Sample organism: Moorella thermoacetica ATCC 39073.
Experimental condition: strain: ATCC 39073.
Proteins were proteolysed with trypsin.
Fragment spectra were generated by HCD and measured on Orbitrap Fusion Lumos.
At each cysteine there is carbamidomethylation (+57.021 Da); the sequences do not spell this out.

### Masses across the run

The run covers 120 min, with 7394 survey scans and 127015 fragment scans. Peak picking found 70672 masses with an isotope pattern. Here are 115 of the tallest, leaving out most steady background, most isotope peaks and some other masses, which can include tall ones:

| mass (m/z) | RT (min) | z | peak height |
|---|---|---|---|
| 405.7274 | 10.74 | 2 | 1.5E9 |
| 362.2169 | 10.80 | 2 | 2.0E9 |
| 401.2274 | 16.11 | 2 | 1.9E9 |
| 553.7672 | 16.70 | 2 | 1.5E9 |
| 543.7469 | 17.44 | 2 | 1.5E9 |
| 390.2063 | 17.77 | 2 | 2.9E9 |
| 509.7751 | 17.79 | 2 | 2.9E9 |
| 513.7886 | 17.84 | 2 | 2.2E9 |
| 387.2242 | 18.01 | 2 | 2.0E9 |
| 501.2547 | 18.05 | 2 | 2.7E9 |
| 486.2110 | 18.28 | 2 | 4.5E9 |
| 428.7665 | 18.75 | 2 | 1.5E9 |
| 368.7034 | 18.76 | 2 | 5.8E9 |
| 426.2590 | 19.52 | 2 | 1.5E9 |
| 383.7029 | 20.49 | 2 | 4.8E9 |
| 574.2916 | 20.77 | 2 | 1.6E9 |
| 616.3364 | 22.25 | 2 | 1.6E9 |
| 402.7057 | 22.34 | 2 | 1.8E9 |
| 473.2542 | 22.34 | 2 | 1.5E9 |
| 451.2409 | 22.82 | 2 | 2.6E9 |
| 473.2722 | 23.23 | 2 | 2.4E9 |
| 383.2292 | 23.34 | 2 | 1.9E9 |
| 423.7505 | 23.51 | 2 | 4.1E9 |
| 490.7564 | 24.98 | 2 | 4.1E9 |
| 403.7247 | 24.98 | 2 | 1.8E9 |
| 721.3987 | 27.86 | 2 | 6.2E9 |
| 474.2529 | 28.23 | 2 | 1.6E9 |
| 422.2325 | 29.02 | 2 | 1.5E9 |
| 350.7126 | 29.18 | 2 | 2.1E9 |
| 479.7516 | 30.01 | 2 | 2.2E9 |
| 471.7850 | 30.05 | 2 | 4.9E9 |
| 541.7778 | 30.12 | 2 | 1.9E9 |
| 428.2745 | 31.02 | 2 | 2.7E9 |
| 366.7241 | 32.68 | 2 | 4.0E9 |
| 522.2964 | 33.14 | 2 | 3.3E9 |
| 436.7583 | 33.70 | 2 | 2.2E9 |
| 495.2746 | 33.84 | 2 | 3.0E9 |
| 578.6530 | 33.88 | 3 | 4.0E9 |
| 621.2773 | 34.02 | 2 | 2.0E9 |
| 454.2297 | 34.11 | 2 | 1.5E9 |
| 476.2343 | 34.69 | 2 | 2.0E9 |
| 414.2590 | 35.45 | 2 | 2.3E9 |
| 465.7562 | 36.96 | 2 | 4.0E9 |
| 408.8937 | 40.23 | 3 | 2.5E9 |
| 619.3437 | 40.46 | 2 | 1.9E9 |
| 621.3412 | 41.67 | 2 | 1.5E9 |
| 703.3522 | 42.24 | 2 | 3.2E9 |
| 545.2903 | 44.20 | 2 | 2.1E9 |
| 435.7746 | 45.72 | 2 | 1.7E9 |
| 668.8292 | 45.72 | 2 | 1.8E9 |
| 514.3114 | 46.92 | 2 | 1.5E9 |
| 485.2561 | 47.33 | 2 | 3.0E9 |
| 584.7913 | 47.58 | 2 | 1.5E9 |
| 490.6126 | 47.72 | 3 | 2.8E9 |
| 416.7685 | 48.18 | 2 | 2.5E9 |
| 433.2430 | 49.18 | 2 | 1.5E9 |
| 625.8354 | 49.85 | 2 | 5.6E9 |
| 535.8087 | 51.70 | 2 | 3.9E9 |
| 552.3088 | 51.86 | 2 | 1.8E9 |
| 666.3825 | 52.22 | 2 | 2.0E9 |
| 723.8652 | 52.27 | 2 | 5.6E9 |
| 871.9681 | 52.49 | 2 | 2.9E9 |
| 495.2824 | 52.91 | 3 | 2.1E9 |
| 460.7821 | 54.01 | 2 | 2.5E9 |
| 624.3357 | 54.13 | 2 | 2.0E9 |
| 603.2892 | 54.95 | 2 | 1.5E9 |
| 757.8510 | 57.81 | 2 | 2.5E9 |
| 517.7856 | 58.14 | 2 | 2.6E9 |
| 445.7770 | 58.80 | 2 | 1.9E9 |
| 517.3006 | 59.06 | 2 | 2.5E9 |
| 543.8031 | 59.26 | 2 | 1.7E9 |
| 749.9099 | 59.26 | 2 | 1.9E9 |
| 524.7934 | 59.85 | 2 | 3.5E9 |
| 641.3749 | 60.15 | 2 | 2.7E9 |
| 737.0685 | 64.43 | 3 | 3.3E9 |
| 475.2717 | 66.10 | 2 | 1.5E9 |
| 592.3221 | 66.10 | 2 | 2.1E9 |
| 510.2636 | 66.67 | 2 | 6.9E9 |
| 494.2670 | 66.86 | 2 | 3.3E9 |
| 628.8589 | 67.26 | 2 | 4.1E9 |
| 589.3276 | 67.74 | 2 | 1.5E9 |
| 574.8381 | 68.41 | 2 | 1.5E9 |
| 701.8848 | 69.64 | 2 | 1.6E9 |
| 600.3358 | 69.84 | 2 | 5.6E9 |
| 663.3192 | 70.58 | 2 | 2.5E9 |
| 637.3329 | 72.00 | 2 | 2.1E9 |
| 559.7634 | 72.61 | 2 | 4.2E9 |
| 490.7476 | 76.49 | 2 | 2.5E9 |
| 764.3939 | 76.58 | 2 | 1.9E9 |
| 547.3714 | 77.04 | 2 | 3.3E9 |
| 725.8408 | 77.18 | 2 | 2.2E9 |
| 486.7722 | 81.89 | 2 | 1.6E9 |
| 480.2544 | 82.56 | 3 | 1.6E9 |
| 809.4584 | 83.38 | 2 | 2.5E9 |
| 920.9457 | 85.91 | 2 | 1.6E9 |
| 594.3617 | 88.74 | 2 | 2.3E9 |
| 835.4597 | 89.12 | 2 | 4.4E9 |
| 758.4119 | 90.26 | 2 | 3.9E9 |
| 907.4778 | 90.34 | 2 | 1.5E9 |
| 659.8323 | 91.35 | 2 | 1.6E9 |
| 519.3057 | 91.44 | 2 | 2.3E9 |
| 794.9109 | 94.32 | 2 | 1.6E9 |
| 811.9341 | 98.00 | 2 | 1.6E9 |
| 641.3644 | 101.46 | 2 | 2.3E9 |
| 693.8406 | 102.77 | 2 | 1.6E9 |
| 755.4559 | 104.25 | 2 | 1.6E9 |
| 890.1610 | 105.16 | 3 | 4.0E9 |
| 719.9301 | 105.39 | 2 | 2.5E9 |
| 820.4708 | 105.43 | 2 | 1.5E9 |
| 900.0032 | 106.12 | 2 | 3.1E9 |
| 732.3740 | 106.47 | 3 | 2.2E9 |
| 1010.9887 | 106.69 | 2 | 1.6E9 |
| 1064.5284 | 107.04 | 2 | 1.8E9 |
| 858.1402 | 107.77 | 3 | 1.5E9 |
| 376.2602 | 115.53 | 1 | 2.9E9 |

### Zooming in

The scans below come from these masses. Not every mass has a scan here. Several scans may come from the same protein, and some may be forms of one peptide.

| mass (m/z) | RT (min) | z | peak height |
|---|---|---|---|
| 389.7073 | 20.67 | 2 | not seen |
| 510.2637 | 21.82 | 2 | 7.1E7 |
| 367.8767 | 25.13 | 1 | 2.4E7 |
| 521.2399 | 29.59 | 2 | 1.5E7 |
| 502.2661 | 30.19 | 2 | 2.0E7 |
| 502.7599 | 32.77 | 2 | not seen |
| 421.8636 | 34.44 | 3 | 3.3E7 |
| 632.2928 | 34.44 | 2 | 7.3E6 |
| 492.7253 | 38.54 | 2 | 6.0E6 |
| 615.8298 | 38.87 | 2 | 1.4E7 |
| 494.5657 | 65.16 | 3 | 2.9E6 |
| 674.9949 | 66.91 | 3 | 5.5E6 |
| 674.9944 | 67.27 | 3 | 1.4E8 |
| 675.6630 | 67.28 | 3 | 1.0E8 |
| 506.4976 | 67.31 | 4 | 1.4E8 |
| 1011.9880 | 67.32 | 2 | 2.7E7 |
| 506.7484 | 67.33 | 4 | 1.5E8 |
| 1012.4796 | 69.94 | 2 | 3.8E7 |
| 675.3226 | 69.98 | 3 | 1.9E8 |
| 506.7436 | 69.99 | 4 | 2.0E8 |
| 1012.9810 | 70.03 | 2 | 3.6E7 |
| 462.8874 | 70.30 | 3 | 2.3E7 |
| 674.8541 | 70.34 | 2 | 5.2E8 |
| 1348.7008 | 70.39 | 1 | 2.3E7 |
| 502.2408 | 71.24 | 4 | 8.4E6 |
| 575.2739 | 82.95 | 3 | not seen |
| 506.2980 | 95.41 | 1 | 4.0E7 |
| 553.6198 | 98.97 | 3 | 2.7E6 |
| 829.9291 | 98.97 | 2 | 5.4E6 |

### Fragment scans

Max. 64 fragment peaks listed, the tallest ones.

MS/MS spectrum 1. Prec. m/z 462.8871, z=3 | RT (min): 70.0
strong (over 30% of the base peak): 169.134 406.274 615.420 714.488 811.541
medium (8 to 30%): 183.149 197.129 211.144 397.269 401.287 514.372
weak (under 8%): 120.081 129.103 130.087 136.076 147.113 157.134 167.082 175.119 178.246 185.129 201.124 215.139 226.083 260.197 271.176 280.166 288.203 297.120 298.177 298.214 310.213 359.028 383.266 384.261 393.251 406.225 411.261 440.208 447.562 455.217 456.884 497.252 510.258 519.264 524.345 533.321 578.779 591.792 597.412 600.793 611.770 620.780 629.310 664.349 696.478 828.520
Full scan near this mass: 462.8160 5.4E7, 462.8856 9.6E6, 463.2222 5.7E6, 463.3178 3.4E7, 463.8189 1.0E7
Ranking:
* EGYPEVALTLEK + a calcium ion in place of two protons (+37.947 Da) (site open) | 35%
Peaks accounted for: 129.103 is y1-H2O, 130.087 is y1-NH3, 136.076 is immonium Y, 147.113 is y1, 456.884 is precursor-H2O(3+), 510.258 is y9-H2O(2+), 519.264 is y9(2+), 591.792 is y10-H2O(2+), 600.793 is y10(2+), 620.780 is y11-NH3(2+), 629.310 is y11(2+)

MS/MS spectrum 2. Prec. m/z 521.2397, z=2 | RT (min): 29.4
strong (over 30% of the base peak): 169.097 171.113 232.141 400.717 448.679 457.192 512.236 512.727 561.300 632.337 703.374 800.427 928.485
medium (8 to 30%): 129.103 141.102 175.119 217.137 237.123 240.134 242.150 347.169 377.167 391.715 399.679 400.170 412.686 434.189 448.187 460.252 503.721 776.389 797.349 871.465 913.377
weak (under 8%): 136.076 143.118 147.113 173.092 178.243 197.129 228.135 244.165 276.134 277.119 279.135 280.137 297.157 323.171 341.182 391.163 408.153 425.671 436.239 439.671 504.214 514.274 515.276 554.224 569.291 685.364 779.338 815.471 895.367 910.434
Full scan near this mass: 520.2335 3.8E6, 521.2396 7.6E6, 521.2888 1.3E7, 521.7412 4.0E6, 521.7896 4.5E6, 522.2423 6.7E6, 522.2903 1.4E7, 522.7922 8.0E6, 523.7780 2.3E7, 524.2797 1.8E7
Ranking:
* MLAGELGANK plus a calcium ion in place of two protons (+37.947 Da), site not determined | 30%
Peaks accounted for: 129.103 is y1-H2O, 147.113 is y1, 217.137 is a2, 512.236 is precursor-H2O(2+), 512.727 is precursor-NH3(2+), 779.338 is y8-H2O, 797.349 is y8, 895.367 is b9, 910.434 is y9

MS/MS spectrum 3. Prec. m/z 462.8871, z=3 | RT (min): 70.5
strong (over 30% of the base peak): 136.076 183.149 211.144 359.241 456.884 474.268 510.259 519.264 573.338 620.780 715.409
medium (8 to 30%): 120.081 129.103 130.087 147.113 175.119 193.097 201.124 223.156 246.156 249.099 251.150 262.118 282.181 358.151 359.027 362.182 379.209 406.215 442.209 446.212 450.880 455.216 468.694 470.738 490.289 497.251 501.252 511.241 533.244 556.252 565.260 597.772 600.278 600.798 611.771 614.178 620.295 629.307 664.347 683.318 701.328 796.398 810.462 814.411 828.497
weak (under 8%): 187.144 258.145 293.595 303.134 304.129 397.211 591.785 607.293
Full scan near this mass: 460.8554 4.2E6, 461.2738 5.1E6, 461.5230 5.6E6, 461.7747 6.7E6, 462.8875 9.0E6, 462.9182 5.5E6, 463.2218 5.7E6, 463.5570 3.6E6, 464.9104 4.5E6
Ranking:
* EGYPEVALTLEK and a calcium ion in place of two protons (+37.947 Da), position not fixed by the fragments | 90%
Peaks accounted for: 129.103 is y1-H2O, 130.087 is y1-NH3, 136.076 is immonium Y, 147.113 is y1, 258.145 is y2-H2O, 456.884 is precursor-H2O(3+), 470.738 is y8(2+), 490.289 is y4, 510.259 is y9-H2O(2+), 519.264 is y9(2+), 591.785 is y10-H2O(2+), 600.798 is y10(2+), 614.178 is b5, 629.307 is y11(2+)

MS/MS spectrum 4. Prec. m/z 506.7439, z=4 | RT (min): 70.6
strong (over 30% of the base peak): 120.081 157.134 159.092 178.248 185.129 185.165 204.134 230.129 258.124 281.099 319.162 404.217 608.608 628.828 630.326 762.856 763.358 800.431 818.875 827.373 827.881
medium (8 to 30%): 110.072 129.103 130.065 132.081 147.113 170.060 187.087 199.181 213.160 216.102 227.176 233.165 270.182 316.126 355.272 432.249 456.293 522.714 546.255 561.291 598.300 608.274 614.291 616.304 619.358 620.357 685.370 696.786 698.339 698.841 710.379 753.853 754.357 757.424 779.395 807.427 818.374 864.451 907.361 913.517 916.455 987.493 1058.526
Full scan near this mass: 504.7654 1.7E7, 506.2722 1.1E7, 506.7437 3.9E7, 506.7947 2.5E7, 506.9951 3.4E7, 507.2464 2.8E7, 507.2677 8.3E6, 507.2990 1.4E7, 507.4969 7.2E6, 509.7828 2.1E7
Ranking:
* IAWEEAEHAAHFAELN(+0.98)GK | 99%
Peaks accounted for: 110.072 is immonium H, 120.081 is immonium F, 129.103 is y1-H2O, 147.113 is y1, 157.134 is a2, 159.092 is immonium W, 185.129 is b2, 204.134 is y2, 319.162 is y3, 432.249 is y4, 561.291 is y5, 598.300 is y11(2+), 614.291 is b11-H2O(2+), 698.339 is y13(2+), 698.841 is y13(2+) isotope, 753.853 is y14-H2O(2+), 754.357 is y14-H2O(2+) isotope, 762.856 is y14(2+), 763.358 is y14(2+) isotope, 779.395 is y7, 818.374 is y15-H2O(2+), 818.875 is y15-NH3(2+), 827.373 is y15(2+), 827.881 is y15(2+) isotope, 916.455 is y8, 987.493 is y9, 1058.526 is y10

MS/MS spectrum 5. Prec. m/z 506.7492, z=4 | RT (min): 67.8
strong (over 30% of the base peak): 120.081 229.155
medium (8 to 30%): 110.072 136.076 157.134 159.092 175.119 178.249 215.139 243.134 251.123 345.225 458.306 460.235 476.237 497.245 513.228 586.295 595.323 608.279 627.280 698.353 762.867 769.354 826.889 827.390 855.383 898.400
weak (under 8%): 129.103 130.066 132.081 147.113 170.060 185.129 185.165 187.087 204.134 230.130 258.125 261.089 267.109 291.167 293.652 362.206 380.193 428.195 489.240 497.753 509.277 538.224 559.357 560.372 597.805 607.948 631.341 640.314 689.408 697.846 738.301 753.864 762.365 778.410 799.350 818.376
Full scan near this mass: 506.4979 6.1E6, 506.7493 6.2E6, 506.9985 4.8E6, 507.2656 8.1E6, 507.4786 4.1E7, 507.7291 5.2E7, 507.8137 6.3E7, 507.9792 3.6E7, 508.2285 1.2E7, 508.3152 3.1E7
Ranking:
* IAWEEAEHAAHFAELNGK picked at isotope +1 | 98%
Peaks accounted for: 110.072 is immonium H, 120.081 is immonium F, 129.103 is y1-H2O, 147.113 is y1, 157.134 is a2, 159.092 is immonium W, 185.129 is b2, 204.134 is y2, 597.805 is y11(2+), 631.341 is y6, 697.846 is y13(2+), 698.353 is y13(2+) isotope, 762.365 is y14(2+), 762.867 is y14(2+) isotope, 778.410 is y7, 818.376 is y15-NH3(2+), 826.889 is y15(2+), 827.390 is y15(2+) isotope

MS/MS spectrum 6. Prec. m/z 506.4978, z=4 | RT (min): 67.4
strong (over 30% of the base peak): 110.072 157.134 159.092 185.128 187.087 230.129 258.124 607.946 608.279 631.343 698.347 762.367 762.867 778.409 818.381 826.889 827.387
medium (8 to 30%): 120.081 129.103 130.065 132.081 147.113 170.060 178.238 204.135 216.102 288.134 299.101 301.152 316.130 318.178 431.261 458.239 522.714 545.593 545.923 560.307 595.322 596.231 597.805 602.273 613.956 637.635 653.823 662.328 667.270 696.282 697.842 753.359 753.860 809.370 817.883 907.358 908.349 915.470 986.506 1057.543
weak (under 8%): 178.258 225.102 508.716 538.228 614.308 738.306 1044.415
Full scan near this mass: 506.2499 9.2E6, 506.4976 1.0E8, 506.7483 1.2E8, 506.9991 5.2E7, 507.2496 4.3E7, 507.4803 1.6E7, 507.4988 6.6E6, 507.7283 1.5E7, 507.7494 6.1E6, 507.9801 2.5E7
Relative to scan 4, the neutral mass is about 0.98 Da lighter. The peaks in common include that scan's b2, y1 and y2. Shifted by that mass: scan 4's y3 to 318.178, y4 to 431.261, y5 to 560.307, y7 to 778.409, y8 to 915.470.
Ranking:
* IAWEEAEHAAHFAELNGK | 99%
Peaks accounted for: 110.072 is immonium H, 120.081 is immonium F, 129.103 is y1-H2O, 147.113 is y1, 157.134 is a2, 159.092 is immonium W, 185.128 is b2, 204.135 is y2, 230.129 is internal AW-CO, 258.124 is internal AW, 288.134 is internal WE-CO, 301.152 is y3-NH3, 316.130 is internal WE, 318.178 is y3, 431.261 is y4, 458.239 is y8(2+), 560.307 is y5, 597.805 is y11(2+), 631.343 is y6, 662.328 is y12(2+), 697.842 is y13(2+), 698.347 is y13(2+) isotope, 753.359 is y14-H2O(2+), 753.860 is y14-NH3(2+), 762.367 is y14(2+), 762.867 is y14(2+) isotope, 778.409 is y7, 817.883 is y15-H2O(2+), 818.381 is y15-NH3(2+), 826.889 is y15(2+), 827.387 is y15(2+) isotope, 915.470 is y8, 986.506 is y9, 1057.543 is y10

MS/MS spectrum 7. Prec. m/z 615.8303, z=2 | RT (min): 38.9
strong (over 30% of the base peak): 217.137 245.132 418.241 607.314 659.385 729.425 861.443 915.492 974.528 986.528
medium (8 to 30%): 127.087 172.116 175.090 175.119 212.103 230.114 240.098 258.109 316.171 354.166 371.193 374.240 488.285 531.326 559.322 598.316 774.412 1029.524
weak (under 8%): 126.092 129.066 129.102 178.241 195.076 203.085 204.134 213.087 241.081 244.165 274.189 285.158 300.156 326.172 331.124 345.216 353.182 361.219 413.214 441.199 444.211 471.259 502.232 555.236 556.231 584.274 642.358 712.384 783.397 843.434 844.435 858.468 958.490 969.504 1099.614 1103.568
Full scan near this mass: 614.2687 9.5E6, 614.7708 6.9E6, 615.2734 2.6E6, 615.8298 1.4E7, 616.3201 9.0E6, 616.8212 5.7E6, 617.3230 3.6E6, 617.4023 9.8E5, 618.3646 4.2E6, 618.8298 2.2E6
Ranking:
* MLAGELGANK(+42.01)GK | 90%
Peaks accounted for: 126.092 is immonium K(ac)-NH3, 129.066 is internal AG, 129.102 is y1-H2O, 204.134 is y2, 217.137 is a2, 240.098 is internal AGE-H2O, 245.132 is b2, 258.109 is internal AGE, 285.158 is internal NK(+42.01), 300.156 is internal GEL, 316.171 is b3, 371.193 is internal LAGE, 374.240 is y3, 413.214 is internal GANK(+42.01), 471.259 is y4-NH3, 488.285 is y4, 502.232 is b5, 559.322 is y5, 607.314 is precursor-NH3(2+), 729.425 is y7, 858.468 is y8, 915.492 is y9, 969.504 is y10-NH3, 986.528 is y10, 1099.614 is y11

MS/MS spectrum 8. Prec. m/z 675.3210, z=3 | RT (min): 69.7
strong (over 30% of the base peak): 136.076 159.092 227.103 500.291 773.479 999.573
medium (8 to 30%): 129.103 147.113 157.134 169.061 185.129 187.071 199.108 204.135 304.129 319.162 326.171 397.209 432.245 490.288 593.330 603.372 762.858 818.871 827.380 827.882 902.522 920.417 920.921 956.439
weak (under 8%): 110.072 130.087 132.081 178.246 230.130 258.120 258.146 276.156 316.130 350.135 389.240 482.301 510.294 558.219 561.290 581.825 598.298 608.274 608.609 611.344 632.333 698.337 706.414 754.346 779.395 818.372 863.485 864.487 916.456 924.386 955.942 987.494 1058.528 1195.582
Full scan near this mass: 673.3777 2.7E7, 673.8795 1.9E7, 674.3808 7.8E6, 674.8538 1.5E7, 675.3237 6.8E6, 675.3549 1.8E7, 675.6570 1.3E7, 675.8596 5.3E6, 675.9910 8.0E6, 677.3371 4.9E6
The same neutral mass as scan 4, at another charge. The peaks in common include scan 4's y7, y8, y9, y10, y11(2+), y13(2+), y14(2+) and y15(2+).
Ranking:
* IAWEEAEHAAHFAELN(+0.98)GK | 99%
Peaks accounted for: 110.072 is immonium H, 129.103 is y1-H2O, 130.087 is y1-NH3, 147.113 is y1, 157.134 is a2, 159.092 is immonium W, 185.129 is b2, 204.135 is y2, 319.162 is y3, 432.245 is y4, 561.290 is y5, 598.298 is y11(2+), 698.337 is y13(2+), 754.346 is y14-NH3(2+), 762.858 is y14(2+), 779.395 is y7, 818.372 is y15-H2O(2+), 818.871 is y15-NH3(2+), 827.380 is y15(2+), 827.882 is y15(2+) isotope, 916.456 is y8, 920.417 is y16(2+), 920.921 is y16(2+) isotope, 955.942 is y17(2+), 956.439 is y17(2+) isotope, 987.494 is y9, 1058.528 is y10, 1195.582 is y11

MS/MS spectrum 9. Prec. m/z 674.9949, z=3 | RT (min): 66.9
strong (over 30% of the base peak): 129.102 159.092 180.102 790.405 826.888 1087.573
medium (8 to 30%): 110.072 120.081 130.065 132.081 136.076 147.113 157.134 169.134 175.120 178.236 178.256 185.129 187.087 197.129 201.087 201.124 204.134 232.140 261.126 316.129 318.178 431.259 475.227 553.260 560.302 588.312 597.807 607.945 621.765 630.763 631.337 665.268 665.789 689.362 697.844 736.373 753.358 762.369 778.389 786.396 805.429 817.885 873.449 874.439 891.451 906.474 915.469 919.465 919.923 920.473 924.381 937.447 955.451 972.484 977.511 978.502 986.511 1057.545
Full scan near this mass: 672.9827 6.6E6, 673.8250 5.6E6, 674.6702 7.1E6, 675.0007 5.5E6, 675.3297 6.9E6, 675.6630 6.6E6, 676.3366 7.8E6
Same neutral mass as scan 6, in a different charge state and at about the same time. The peaks in common include scan 6's y6, y8, y9, y10, y11(2+), y13(2+), y14(2+) and y15(2+).
Ranking:
* IAWEEAEHAAHFAELNGK | 99%
Peaks accounted for: 110.072 is immonium H, 120.081 is immonium F, 129.102 is y1-H2O, 147.113 is y1, 157.134 is a2, 159.092 is immonium W, 185.129 is b2, 204.134 is y2, 318.178 is y3, 431.259 is y4, 560.302 is y5, 597.807 is y11(2+), 631.337 is y6, 697.844 is y13(2+), 753.358 is y14-H2O(2+), 762.369 is y14(2+), 817.885 is y15-H2O(2+), 826.888 is y15(2+), 915.469 is y8, 919.923 is y16(2+), 955.451 is y17(2+), 986.511 is y9, 1057.545 is y10

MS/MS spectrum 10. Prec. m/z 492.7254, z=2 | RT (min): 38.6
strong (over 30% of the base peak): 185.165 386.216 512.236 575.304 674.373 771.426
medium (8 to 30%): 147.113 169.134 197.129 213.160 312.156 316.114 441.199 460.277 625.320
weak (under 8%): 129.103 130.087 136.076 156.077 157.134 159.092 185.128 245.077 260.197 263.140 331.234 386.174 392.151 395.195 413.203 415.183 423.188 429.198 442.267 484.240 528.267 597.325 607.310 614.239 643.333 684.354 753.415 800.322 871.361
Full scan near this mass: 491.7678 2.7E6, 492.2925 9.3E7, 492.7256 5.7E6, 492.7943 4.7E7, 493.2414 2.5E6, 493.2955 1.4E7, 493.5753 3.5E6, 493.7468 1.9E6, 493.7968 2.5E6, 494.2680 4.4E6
Ranking:
* IAWEEAEH | 55%
Peaks accounted for: 156.077 is y1, 157.134 is a2, 159.092 is immonium W, 185.128 is b2, 614.239 is y5, 800.322 is y6, 871.361 is y7

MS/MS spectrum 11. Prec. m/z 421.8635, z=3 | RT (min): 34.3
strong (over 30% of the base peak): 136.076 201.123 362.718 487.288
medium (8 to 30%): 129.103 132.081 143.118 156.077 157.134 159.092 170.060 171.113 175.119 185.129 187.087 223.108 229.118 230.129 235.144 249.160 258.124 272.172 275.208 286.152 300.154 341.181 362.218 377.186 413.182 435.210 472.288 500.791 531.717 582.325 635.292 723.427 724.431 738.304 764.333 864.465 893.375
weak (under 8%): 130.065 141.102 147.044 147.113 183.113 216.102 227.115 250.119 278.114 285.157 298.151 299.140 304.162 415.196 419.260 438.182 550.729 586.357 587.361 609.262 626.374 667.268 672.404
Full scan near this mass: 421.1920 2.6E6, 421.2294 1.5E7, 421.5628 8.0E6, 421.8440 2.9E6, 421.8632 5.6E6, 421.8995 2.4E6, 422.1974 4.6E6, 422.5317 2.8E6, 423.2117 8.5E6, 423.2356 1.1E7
Compared with scan 6, this peptide measures about 759.39 Da lighter. Shared peaks include scan 6's b2. Shifted by that mass: scan 6's y8 to 156.077 (y1 here), y9 to 227.115 (y2 here), y10 to 298.151 (y3 here).
Ranking:
* IAWEEAEHAAH | 98%
Peaks accounted for: 156.077 is y1, 157.134 is a2, 159.092 is immonium W, 185.129 is b2, 227.115 is y2, 298.151 is y3, 435.210 is y4, 438.182 is y8-H2O(2+), 635.292 is y6, 764.333 is y7, 893.375 is y8

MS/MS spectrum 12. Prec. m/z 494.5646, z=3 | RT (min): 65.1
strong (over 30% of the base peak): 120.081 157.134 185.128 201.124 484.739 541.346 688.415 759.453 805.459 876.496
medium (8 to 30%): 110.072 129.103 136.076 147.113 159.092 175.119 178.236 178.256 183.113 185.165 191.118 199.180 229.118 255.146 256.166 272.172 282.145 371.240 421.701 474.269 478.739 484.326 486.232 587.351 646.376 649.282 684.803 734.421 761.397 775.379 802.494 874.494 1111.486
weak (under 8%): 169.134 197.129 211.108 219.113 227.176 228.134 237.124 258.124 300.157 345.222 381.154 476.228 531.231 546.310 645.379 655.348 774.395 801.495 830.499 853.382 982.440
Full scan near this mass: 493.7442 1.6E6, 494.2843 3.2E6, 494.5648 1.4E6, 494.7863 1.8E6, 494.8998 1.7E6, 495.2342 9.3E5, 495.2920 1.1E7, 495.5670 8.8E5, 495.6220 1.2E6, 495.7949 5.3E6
Compared with scan 11, this peptide measures about 218.10 Da heavier. The peaks in common include scan 11's b2. Shifted by that mass: that scan's y6 to 853.382 (y8 here), y7 to 982.440 (y9 here), y8 to 1111.486 (y10 here).
Ranking:
* IAWEEAEHAAHFA | 80%
Peaks accounted for: 110.072 is immonium H, 120.081 is immonium F, 157.134 is a2, 159.092 is immonium W, 185.128 is b2, 219.113 is y2-H2O, 237.124 is y2, 649.282 is y11(2+), 684.803 is y12(2+), 853.382 is y8, 982.440 is y9, 1111.486 is y10

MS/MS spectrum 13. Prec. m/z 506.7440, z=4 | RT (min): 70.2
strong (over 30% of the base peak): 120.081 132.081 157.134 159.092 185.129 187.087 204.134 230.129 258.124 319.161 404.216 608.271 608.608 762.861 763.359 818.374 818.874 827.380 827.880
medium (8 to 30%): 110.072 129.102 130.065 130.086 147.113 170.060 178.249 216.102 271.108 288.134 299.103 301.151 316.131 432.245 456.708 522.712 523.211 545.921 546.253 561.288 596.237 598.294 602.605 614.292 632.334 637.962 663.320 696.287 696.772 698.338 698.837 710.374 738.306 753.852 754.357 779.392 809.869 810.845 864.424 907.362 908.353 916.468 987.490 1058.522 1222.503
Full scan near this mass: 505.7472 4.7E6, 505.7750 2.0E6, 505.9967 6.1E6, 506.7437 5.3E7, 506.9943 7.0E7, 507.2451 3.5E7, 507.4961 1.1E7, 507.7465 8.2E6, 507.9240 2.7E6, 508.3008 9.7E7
Same precursor as scan 4 and at about the same time. The peaks in common include scan 4's y5, y7, y9, y10, y11(2+), y13(2+), y14(2+) and y15(2+).
Ranking:
* IAWEEAEHAAHFAELN(+0.98)GK | 99%
Peaks accounted for: 110.072 is immonium H, 120.081 is immonium F, 129.102 is y1-H2O, 130.086 is y1-NH3, 147.113 is y1, 157.134 is a2, 159.092 is immonium W, 185.129 is b2, 204.134 is y2, 230.129 is internal AW-CO, 258.124 is internal AW, 288.134 is internal WE-CO, 301.151 is y3-H2O, 316.131 is internal WE, 319.161 is y3, 432.245 is y4, 561.288 is y5, 598.294 is y11(2+), 698.338 is y13(2+), 698.837 is y13(2+) isotope, 753.852 is y14-H2O(2+), 754.357 is y14-H2O(2+) isotope, 762.861 is y14(2+), 763.359 is y14(2+) isotope, 779.392 is y7, 818.374 is y15-H2O(2+), 818.874 is y15-NH3(2+), 827.380 is y15(2+), 827.880 is y15(2+) isotope, 987.490 is y9, 1058.522 is y10

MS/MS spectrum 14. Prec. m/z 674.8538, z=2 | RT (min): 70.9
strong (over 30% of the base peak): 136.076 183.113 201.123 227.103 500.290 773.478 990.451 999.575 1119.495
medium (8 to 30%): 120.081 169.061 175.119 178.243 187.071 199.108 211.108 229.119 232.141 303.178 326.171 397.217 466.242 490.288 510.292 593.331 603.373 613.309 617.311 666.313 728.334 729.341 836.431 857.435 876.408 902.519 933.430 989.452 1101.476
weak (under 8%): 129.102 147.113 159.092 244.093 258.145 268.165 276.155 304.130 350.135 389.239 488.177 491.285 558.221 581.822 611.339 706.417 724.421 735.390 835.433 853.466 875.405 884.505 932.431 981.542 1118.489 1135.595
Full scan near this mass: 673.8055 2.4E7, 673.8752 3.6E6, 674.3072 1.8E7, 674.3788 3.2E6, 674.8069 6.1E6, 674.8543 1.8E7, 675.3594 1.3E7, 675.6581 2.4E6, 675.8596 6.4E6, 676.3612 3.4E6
Relative to scan 3, the neutral mass is about 37.95 Da lighter. The peaks in common include that scan's y1 and y4. Moved by the same mass, divided by the ion's charge: that scan's y9(2+) to 500.290, y10(2+) to 581.822.
Ranking:
* EGYPEVALTLEK | 99%
Peaks accounted for: 129.102 is y1-H2O, 136.076 is immonium Y, 147.113 is y1, 169.061 is b2-H2O, 187.071 is b2, 199.108 is internal PE-CO, 227.103 is internal PE, 258.145 is y2-H2O, 276.155 is y2, 326.171 is internal PEV, 350.135 is b3, 389.239 is y3, 490.288 is y4, 491.285 is y9-H2O(2+), 500.290 is y9(2+), 510.292 is internal PEVAL, 558.221 is b5-H2O, 581.822 is y10(2+), 603.373 is y5, 611.339 is internal PEVALT, 773.478 is y7, 884.505 is y8-H2O, 902.519 is y8, 999.575 is y9
Probable second peptide in the scan: EVEGGFDFYAGR [z=2] - 175.119 is y1, 229.119 is b2, 232.141 is y2, 303.178 is y3, 466.242 is y4, 613.309 is y5, 728.334 is y6, 875.405 is y7, 932.431 is y8, 989.452 is y9, 1118.489 is y10

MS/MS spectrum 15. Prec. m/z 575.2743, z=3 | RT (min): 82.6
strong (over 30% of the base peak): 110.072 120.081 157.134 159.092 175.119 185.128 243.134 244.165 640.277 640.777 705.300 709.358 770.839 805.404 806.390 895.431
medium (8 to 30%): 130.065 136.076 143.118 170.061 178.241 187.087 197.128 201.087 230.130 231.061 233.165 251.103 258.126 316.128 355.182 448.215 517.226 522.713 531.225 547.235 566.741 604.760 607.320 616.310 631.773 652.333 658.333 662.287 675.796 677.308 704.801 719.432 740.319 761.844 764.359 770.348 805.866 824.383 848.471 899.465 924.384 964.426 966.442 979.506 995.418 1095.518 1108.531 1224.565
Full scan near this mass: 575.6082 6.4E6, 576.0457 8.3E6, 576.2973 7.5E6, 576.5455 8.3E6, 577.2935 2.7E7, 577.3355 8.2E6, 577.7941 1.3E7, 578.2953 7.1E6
Against scan 6, this peptide measures about 299.16 Da lighter. Recurring here: that scan's b2. Moved by the same mass, divided by the ion's charge: scan 6's y8 to 616.310 (y5 here), y15(2+) to 677.308 (y12(2+) here).
Ranking:
* IAWEEAEHAAHFAEL | 99%
Peaks accounted for: 110.072 is immonium H, 120.081 is immonium F, 157.134 is a2, 159.092 is immonium W, 185.128 is b2, 243.134 is y2-H2O, 616.310 is y5, 677.308 is y12(2+), 770.348 is y13(2+), 805.866 is y14(2+), 1095.518 is y10, 1224.565 is y11

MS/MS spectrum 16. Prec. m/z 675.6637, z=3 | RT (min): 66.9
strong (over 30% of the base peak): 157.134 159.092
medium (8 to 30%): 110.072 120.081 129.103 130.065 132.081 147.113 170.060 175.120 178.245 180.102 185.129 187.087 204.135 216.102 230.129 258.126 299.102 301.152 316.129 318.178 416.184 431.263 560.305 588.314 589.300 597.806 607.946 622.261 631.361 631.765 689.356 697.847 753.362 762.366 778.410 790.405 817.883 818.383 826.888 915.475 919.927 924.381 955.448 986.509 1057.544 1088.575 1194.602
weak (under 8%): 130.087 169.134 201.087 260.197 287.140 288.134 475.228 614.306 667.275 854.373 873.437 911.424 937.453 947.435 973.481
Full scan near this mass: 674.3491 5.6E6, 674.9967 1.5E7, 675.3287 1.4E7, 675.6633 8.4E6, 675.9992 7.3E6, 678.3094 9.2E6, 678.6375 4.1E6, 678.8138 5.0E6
Ranking:
* IAWEEAEHAAHFAELNGK picked at isotope +2 | 99%
Peaks accounted for: 110.072 is immonium H, 120.081 is immonium F, 129.103 is y1-H2O, 130.087 is y1-NH3, 147.113 is y1, 157.134 is a2, 159.092 is immonium W, 185.129 is b2, 201.087 is internal EA, 204.135 is y2, 230.129 is internal AW-CO, 258.126 is internal AW, 288.134 is internal WE-CO, 301.152 is y3-NH3, 316.129 is internal WE, 318.178 is y3, 431.263 is y4, 560.305 is y5, 597.806 is y11(2+), 697.847 is y13(2+), 753.362 is y14-H2O(2+), 762.366 is y14(2+), 778.410 is y7, 817.883 is y15-H2O(2+), 818.383 is y15-NH3(2+), 826.888 is y15(2+), 915.475 is y8, 919.927 is y16(2+), 955.448 is y17(2+), 986.509 is y9, 1057.544 is y10, 1194.602 is y11

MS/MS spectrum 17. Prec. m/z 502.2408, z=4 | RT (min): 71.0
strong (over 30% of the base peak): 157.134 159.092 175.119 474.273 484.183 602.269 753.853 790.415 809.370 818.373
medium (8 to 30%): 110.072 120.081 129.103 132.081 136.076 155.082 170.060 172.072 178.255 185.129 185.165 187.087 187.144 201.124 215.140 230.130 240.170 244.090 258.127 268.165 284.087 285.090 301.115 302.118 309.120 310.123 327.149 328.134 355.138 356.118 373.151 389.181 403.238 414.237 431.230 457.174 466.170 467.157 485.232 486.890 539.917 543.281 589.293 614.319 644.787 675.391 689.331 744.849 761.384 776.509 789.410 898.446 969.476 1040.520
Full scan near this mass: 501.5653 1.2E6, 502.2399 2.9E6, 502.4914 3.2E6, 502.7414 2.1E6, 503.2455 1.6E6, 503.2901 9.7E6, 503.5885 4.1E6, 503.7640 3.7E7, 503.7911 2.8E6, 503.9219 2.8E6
Compared with scan 6, the neutral mass is about 17.03 Da lighter. Recurring here: scan 6's b2. Shifted by that mass: that scan's y4 to 414.237, y5 to 543.281, y6 to 614.319, y7 to 761.384, y8 to 898.446.
Ranking:
* IAWEEAEHAAHFAELN(-17.03)GK | 70%
Peaks accounted for: 110.072 is immonium H, 120.081 is immonium F, 129.103 is y1-H2O, 157.134 is a2, 159.092 is immonium W, 185.129 is b2, 414.237 is y4, 543.281 is y5, 589.293 is y11(2+), 614.319 is y6, 689.331 is y13(2+), 744.849 is y14-H2O(2+), 753.853 is y14(2+), 761.384 is y7, 809.370 is y15-H2O(2+), 818.373 is y15(2+), 898.446 is y8, 969.476 is y9, 1040.520 is y10

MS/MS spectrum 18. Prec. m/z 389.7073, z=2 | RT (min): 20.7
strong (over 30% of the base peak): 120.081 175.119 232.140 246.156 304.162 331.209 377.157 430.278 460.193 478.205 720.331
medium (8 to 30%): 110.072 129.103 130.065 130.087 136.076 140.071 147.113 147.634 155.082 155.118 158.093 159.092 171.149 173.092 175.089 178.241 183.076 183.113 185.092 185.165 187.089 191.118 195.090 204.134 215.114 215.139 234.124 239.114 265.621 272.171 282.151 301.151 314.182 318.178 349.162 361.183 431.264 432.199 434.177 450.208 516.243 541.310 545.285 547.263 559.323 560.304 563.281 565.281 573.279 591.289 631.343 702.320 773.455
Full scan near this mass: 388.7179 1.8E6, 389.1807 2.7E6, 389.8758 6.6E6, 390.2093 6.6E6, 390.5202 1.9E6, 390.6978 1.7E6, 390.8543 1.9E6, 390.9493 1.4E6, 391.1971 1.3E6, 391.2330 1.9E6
Compared with scan 6, this peptide measures about 1244.56 Da lighter. Recurring here: scan 6's y1, y2, y3, y4, y5 and y6.
Ranking:
* FAELNGK | 90%
Peaks accounted for: 120.081 is immonium F, 129.103 is y1-H2O, 130.087 is y1-NH3, 147.113 is y1, 191.118 is a2, 204.134 is y2, 301.151 is y3-NH3, 318.178 is y3, 431.264 is y4, 560.304 is y5, 631.343 is y6

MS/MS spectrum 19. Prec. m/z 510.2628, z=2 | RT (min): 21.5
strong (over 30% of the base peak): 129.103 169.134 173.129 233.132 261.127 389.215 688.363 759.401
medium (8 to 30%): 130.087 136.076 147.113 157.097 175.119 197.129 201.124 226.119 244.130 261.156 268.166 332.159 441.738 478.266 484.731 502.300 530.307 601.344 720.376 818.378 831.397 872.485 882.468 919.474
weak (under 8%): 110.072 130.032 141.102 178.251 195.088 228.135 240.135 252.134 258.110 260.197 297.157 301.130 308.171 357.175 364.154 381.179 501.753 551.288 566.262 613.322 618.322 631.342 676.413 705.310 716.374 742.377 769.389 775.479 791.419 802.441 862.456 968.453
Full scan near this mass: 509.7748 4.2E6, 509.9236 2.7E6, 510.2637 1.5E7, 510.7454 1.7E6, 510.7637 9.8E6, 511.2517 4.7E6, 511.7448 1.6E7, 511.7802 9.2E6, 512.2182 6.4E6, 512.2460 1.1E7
Ranking:
* M(+15.99)LAGELGANK | 99%
Peaks accounted for: 129.103 is y1-H2O, 130.087 is y1-NH3, 147.113 is y1, 197.129 is b2-CH4SO, 233.132 is a2, 244.130 is y2-NH3, 258.110 is internal AGE, 261.127 is b2, 261.156 is y2, 268.166 is b3-CH4SO, 357.175 is internal GELG, 389.215 is y4, 478.266 is precursor-CH4SO(2+), 501.753 is precursor-NH3(2+), 502.300 is y5, 631.342 is y6, 688.363 is y7, 742.377 is y8-NH3, 759.401 is y8, 872.485 is y9
Probable second peptide in the scan: VGAATETELK [z=2] - 157.097 is b2, 228.135 is b3, 260.197 is y2, 720.376 is y6, 791.419 is y7, 862.456 is y8, 919.474 is y9

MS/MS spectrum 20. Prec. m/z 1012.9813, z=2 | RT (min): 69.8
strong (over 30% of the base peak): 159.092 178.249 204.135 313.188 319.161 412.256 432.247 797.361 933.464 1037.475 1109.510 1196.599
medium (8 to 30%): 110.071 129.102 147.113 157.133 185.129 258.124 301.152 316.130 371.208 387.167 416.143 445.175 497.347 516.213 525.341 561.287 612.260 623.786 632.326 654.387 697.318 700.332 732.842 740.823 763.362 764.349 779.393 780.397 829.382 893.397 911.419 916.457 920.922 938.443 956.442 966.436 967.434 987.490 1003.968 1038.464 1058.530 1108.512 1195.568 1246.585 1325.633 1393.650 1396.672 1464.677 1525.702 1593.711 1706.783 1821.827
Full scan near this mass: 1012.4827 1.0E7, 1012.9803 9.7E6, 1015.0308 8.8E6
Ranking:
* IAWEEAEHAAHFAELN(+0.98)GK picked at isotope +1 | 90%
Peaks accounted for: 110.071 is immonium H, 129.102 is y1-H2O, 147.113 is y1, 157.133 is a2, 159.092 is immonium W, 185.129 is b2, 204.135 is y2, 258.124 is internal AW, 301.152 is y3-H2O, 316.130 is internal WE, 319.161 is y3, 371.208 is b3, 387.167 is internal AWE, 432.247 is y4, 445.175 is internal WEE, 516.213 is internal AWEE, 561.287 is y5, 632.326 is y6, 700.332 is b6, 779.393 is y7, 780.397 is y7 isotope, 829.382 is b7, 911.419 is y16-H2O(2+), 916.457 is y8, 938.443 is a8, 966.436 is b8, 967.434 is b8 isotope, 987.490 is y9, 1003.968 is precursor-NH3(2+), 1037.475 is b9, 1058.530 is y10, 1108.512 is b10, 1109.510 is b10 isotope, 1821.827 is y16-H2O

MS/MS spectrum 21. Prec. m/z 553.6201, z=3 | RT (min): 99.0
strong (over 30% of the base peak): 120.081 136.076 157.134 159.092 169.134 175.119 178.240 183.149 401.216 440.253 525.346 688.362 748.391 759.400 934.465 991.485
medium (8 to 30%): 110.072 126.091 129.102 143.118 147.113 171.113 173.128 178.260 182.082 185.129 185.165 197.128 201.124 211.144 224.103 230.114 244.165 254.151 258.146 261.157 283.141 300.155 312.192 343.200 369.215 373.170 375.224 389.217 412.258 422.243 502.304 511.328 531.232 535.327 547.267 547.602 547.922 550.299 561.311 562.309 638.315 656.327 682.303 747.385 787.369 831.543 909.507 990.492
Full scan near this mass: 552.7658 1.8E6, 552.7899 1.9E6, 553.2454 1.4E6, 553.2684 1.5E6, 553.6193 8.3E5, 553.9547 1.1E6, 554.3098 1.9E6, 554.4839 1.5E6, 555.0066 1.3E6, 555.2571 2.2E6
Relative to scan 19, this peptide measures about 639.33 Da heavier. Recurring here: scan 19's y1, y2, y4, y5, y7 and y8.
Ranking:
* ENLEK(+42.01)MLAGELGANK | 90%
Peaks accounted for: 126.091 is immonium K(ac)-NH3, 129.102 is y1-H2O, 143.118 is immonium K(ac), 147.113 is y1, 261.157 is y2, 389.217 is y4, 502.304 is y5, 638.315 is b5-H2O, 656.327 is b5, 688.362 is y7, 759.400 is y8, 787.369 is b6

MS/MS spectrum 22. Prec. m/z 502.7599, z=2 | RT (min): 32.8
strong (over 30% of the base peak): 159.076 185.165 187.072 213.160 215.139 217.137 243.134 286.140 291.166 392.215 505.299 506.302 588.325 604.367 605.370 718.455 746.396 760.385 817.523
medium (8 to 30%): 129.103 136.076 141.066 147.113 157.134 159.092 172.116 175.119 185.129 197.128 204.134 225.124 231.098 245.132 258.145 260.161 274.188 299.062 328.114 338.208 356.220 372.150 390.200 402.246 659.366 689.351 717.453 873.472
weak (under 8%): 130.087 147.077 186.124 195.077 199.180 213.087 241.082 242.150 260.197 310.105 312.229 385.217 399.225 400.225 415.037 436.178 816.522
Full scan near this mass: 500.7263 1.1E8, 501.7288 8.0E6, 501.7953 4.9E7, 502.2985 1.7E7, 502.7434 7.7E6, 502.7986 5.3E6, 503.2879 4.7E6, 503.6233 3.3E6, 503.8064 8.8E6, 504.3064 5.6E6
Relative to scan 7, the neutral mass is about 226.14 Da lighter. The peaks in common include that scan's b2. Moved by the same mass: scan 7's y9 to 689.351 (y7 here), y10 to 760.385 (y8 here), y11 to 873.472 (y9 here).
Ranking:
* MLAGELGAN(+0.98)K | 80%
Peaks accounted for: 129.103 is y1-H2O, 130.087 is y1-NH3, 147.113 is y1, 217.137 is a2, 245.132 is b2, 390.200 is y4, 689.351 is y7, 760.385 is y8, 873.472 is y9

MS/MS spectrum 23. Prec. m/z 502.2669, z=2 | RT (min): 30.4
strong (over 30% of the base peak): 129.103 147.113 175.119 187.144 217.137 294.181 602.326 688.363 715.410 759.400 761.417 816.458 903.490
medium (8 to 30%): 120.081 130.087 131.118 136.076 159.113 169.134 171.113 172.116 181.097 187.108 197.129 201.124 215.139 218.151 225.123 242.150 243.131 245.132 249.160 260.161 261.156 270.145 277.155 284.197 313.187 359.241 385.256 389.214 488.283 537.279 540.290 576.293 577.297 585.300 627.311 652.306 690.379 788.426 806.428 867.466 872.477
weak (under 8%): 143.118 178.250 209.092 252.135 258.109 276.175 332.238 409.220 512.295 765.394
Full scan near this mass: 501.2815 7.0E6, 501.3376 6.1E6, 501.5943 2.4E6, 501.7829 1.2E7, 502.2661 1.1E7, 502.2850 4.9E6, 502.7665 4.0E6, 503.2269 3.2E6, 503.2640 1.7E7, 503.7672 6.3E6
Relative to scan 19, this peptide measures about 15.99 Da lighter. Shared peaks include that scan's y1, y2, y4, y7, y8 and y9. Shifted by that mass: that scan's b2 to 245.132.
Ranking:
* MLAGELGANK | 99%
Peaks accounted for: 129.103 is y1-H2O, 130.087 is y1-NH3, 147.113 is y1, 217.137 is a2, 242.150 is internal LAG, 245.132 is b2, 258.109 is internal AGE, 261.156 is y2, 389.214 is y4, 688.363 is y7, 759.400 is y8, 872.477 is y9
Probable second peptide in the scan: VSTINEALR [z=2] - 175.119 is y1, 187.108 is b2, 359.241 is y3, 488.283 is y4, 602.326 is y5, 715.410 is y6, 816.458 is y7, 903.490 is y8

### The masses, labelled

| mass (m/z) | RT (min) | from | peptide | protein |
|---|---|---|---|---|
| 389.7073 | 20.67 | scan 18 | FAELNGK | Rubrerythrin (Q2RHB0) |
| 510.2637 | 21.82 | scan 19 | M(+15.99)LAGELGANK | Rubrerythrin (Q2RHB0) |
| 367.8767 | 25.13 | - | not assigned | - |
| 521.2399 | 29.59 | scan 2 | MLAGELGANK with a calcium ion in place of two protons (+37.947 Da) (unlocalised) (only a guess) | Rubrerythrin (Q2RHB0), if the peptide is right |
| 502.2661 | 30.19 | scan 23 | MLAGELGANK | Rubrerythrin (Q2RHB0) |
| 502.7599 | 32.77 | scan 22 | MLAGELGAN(+0.98)K (uncertain) | Rubrerythrin (Q2RHB0), if the peptide is right |
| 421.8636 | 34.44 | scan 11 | IAWEEAEHAAH | Rubrerythrin (Q2RHB0) |
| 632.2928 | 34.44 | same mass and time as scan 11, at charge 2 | IAWEEAEHAAH | Rubrerythrin (Q2RHB0) |
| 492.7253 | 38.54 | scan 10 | IAWEEAEH (uncertain) | Rubrerythrin (Q2RHB0), if the peptide is right |
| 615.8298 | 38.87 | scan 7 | MLAGELGANK(+42.01)GK | Rubrerythrin (Q2RHB0) |
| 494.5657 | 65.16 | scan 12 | IAWEEAEHAAHFA (uncertain) | Rubrerythrin (Q2RHB0), if the peptide is right |
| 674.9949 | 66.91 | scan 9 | IAWEEAEHAAHFAELNGK | Rubrerythrin (Q2RHB0) |
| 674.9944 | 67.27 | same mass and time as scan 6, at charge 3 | IAWEEAEHAAHFAELNGK | Rubrerythrin (Q2RHB0) |
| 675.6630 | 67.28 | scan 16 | IAWEEAEHAAHFAELNGK picked at isotope +2 | Rubrerythrin (Q2RHB0) |
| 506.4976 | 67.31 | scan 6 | IAWEEAEHAAHFAELNGK | Rubrerythrin (Q2RHB0) |
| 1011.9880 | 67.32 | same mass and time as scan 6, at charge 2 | IAWEEAEHAAHFAELNGK | Rubrerythrin (Q2RHB0) |
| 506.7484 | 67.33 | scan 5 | IAWEEAEHAAHFAELNGK picked at isotope +1 | Rubrerythrin (Q2RHB0) |
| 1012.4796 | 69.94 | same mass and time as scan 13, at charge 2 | IAWEEAEHAAHFAELN(+0.98)GK | Rubrerythrin (Q2RHB0) |
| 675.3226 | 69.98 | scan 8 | IAWEEAEHAAHFAELN(+0.98)GK | Rubrerythrin (Q2RHB0) |
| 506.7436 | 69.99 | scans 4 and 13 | IAWEEAEHAAHFAELN(+0.98)GK | Rubrerythrin (Q2RHB0) |
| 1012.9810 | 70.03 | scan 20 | IAWEEAEHAAHFAELN(+0.98)GK picked at isotope +1 | Rubrerythrin (Q2RHB0) |
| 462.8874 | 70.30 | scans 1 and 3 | EGYPEVALTLEK with a calcium ion in place of two protons (+37.947 Da) (unlocalised) | Rubrerythrin (Q2RHB0) |
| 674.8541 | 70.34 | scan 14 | EGYPEVALTLEK | Rubrerythrin (Q2RHB0) |
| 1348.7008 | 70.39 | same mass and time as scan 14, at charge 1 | EGYPEVALTLEK | Rubrerythrin (Q2RHB0) |
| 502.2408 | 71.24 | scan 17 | IAWEEAEHAAHFAELN(-17.03)GK (uncertain) | Rubrerythrin (Q2RHB0), if the peptide is right |
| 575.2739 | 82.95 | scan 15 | IAWEEAEHAAHFAEL | Rubrerythrin (Q2RHB0) |
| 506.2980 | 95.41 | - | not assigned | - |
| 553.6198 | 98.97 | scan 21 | ENLEK(+42.01)MLAGELGANK | Rubrerythrin (Q2RHB0) |
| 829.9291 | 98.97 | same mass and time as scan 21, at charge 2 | ENLEK(+42.01)MLAGELGANK | Rubrerythrin (Q2RHB0) |

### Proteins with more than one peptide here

- Scans 3, 4, 5, 6, 7, 8, 9, 11, 13, 14, 15, 16, 18, 19, 20, 21 and 23: 8 peptides of Rubrerythrin (Moth_1879, Q2RHB0). These scans cover residues 46-75 and 82-98 of its 140 residues. Scans 1, 2, 10, 12, 17 and 22 may belong here too.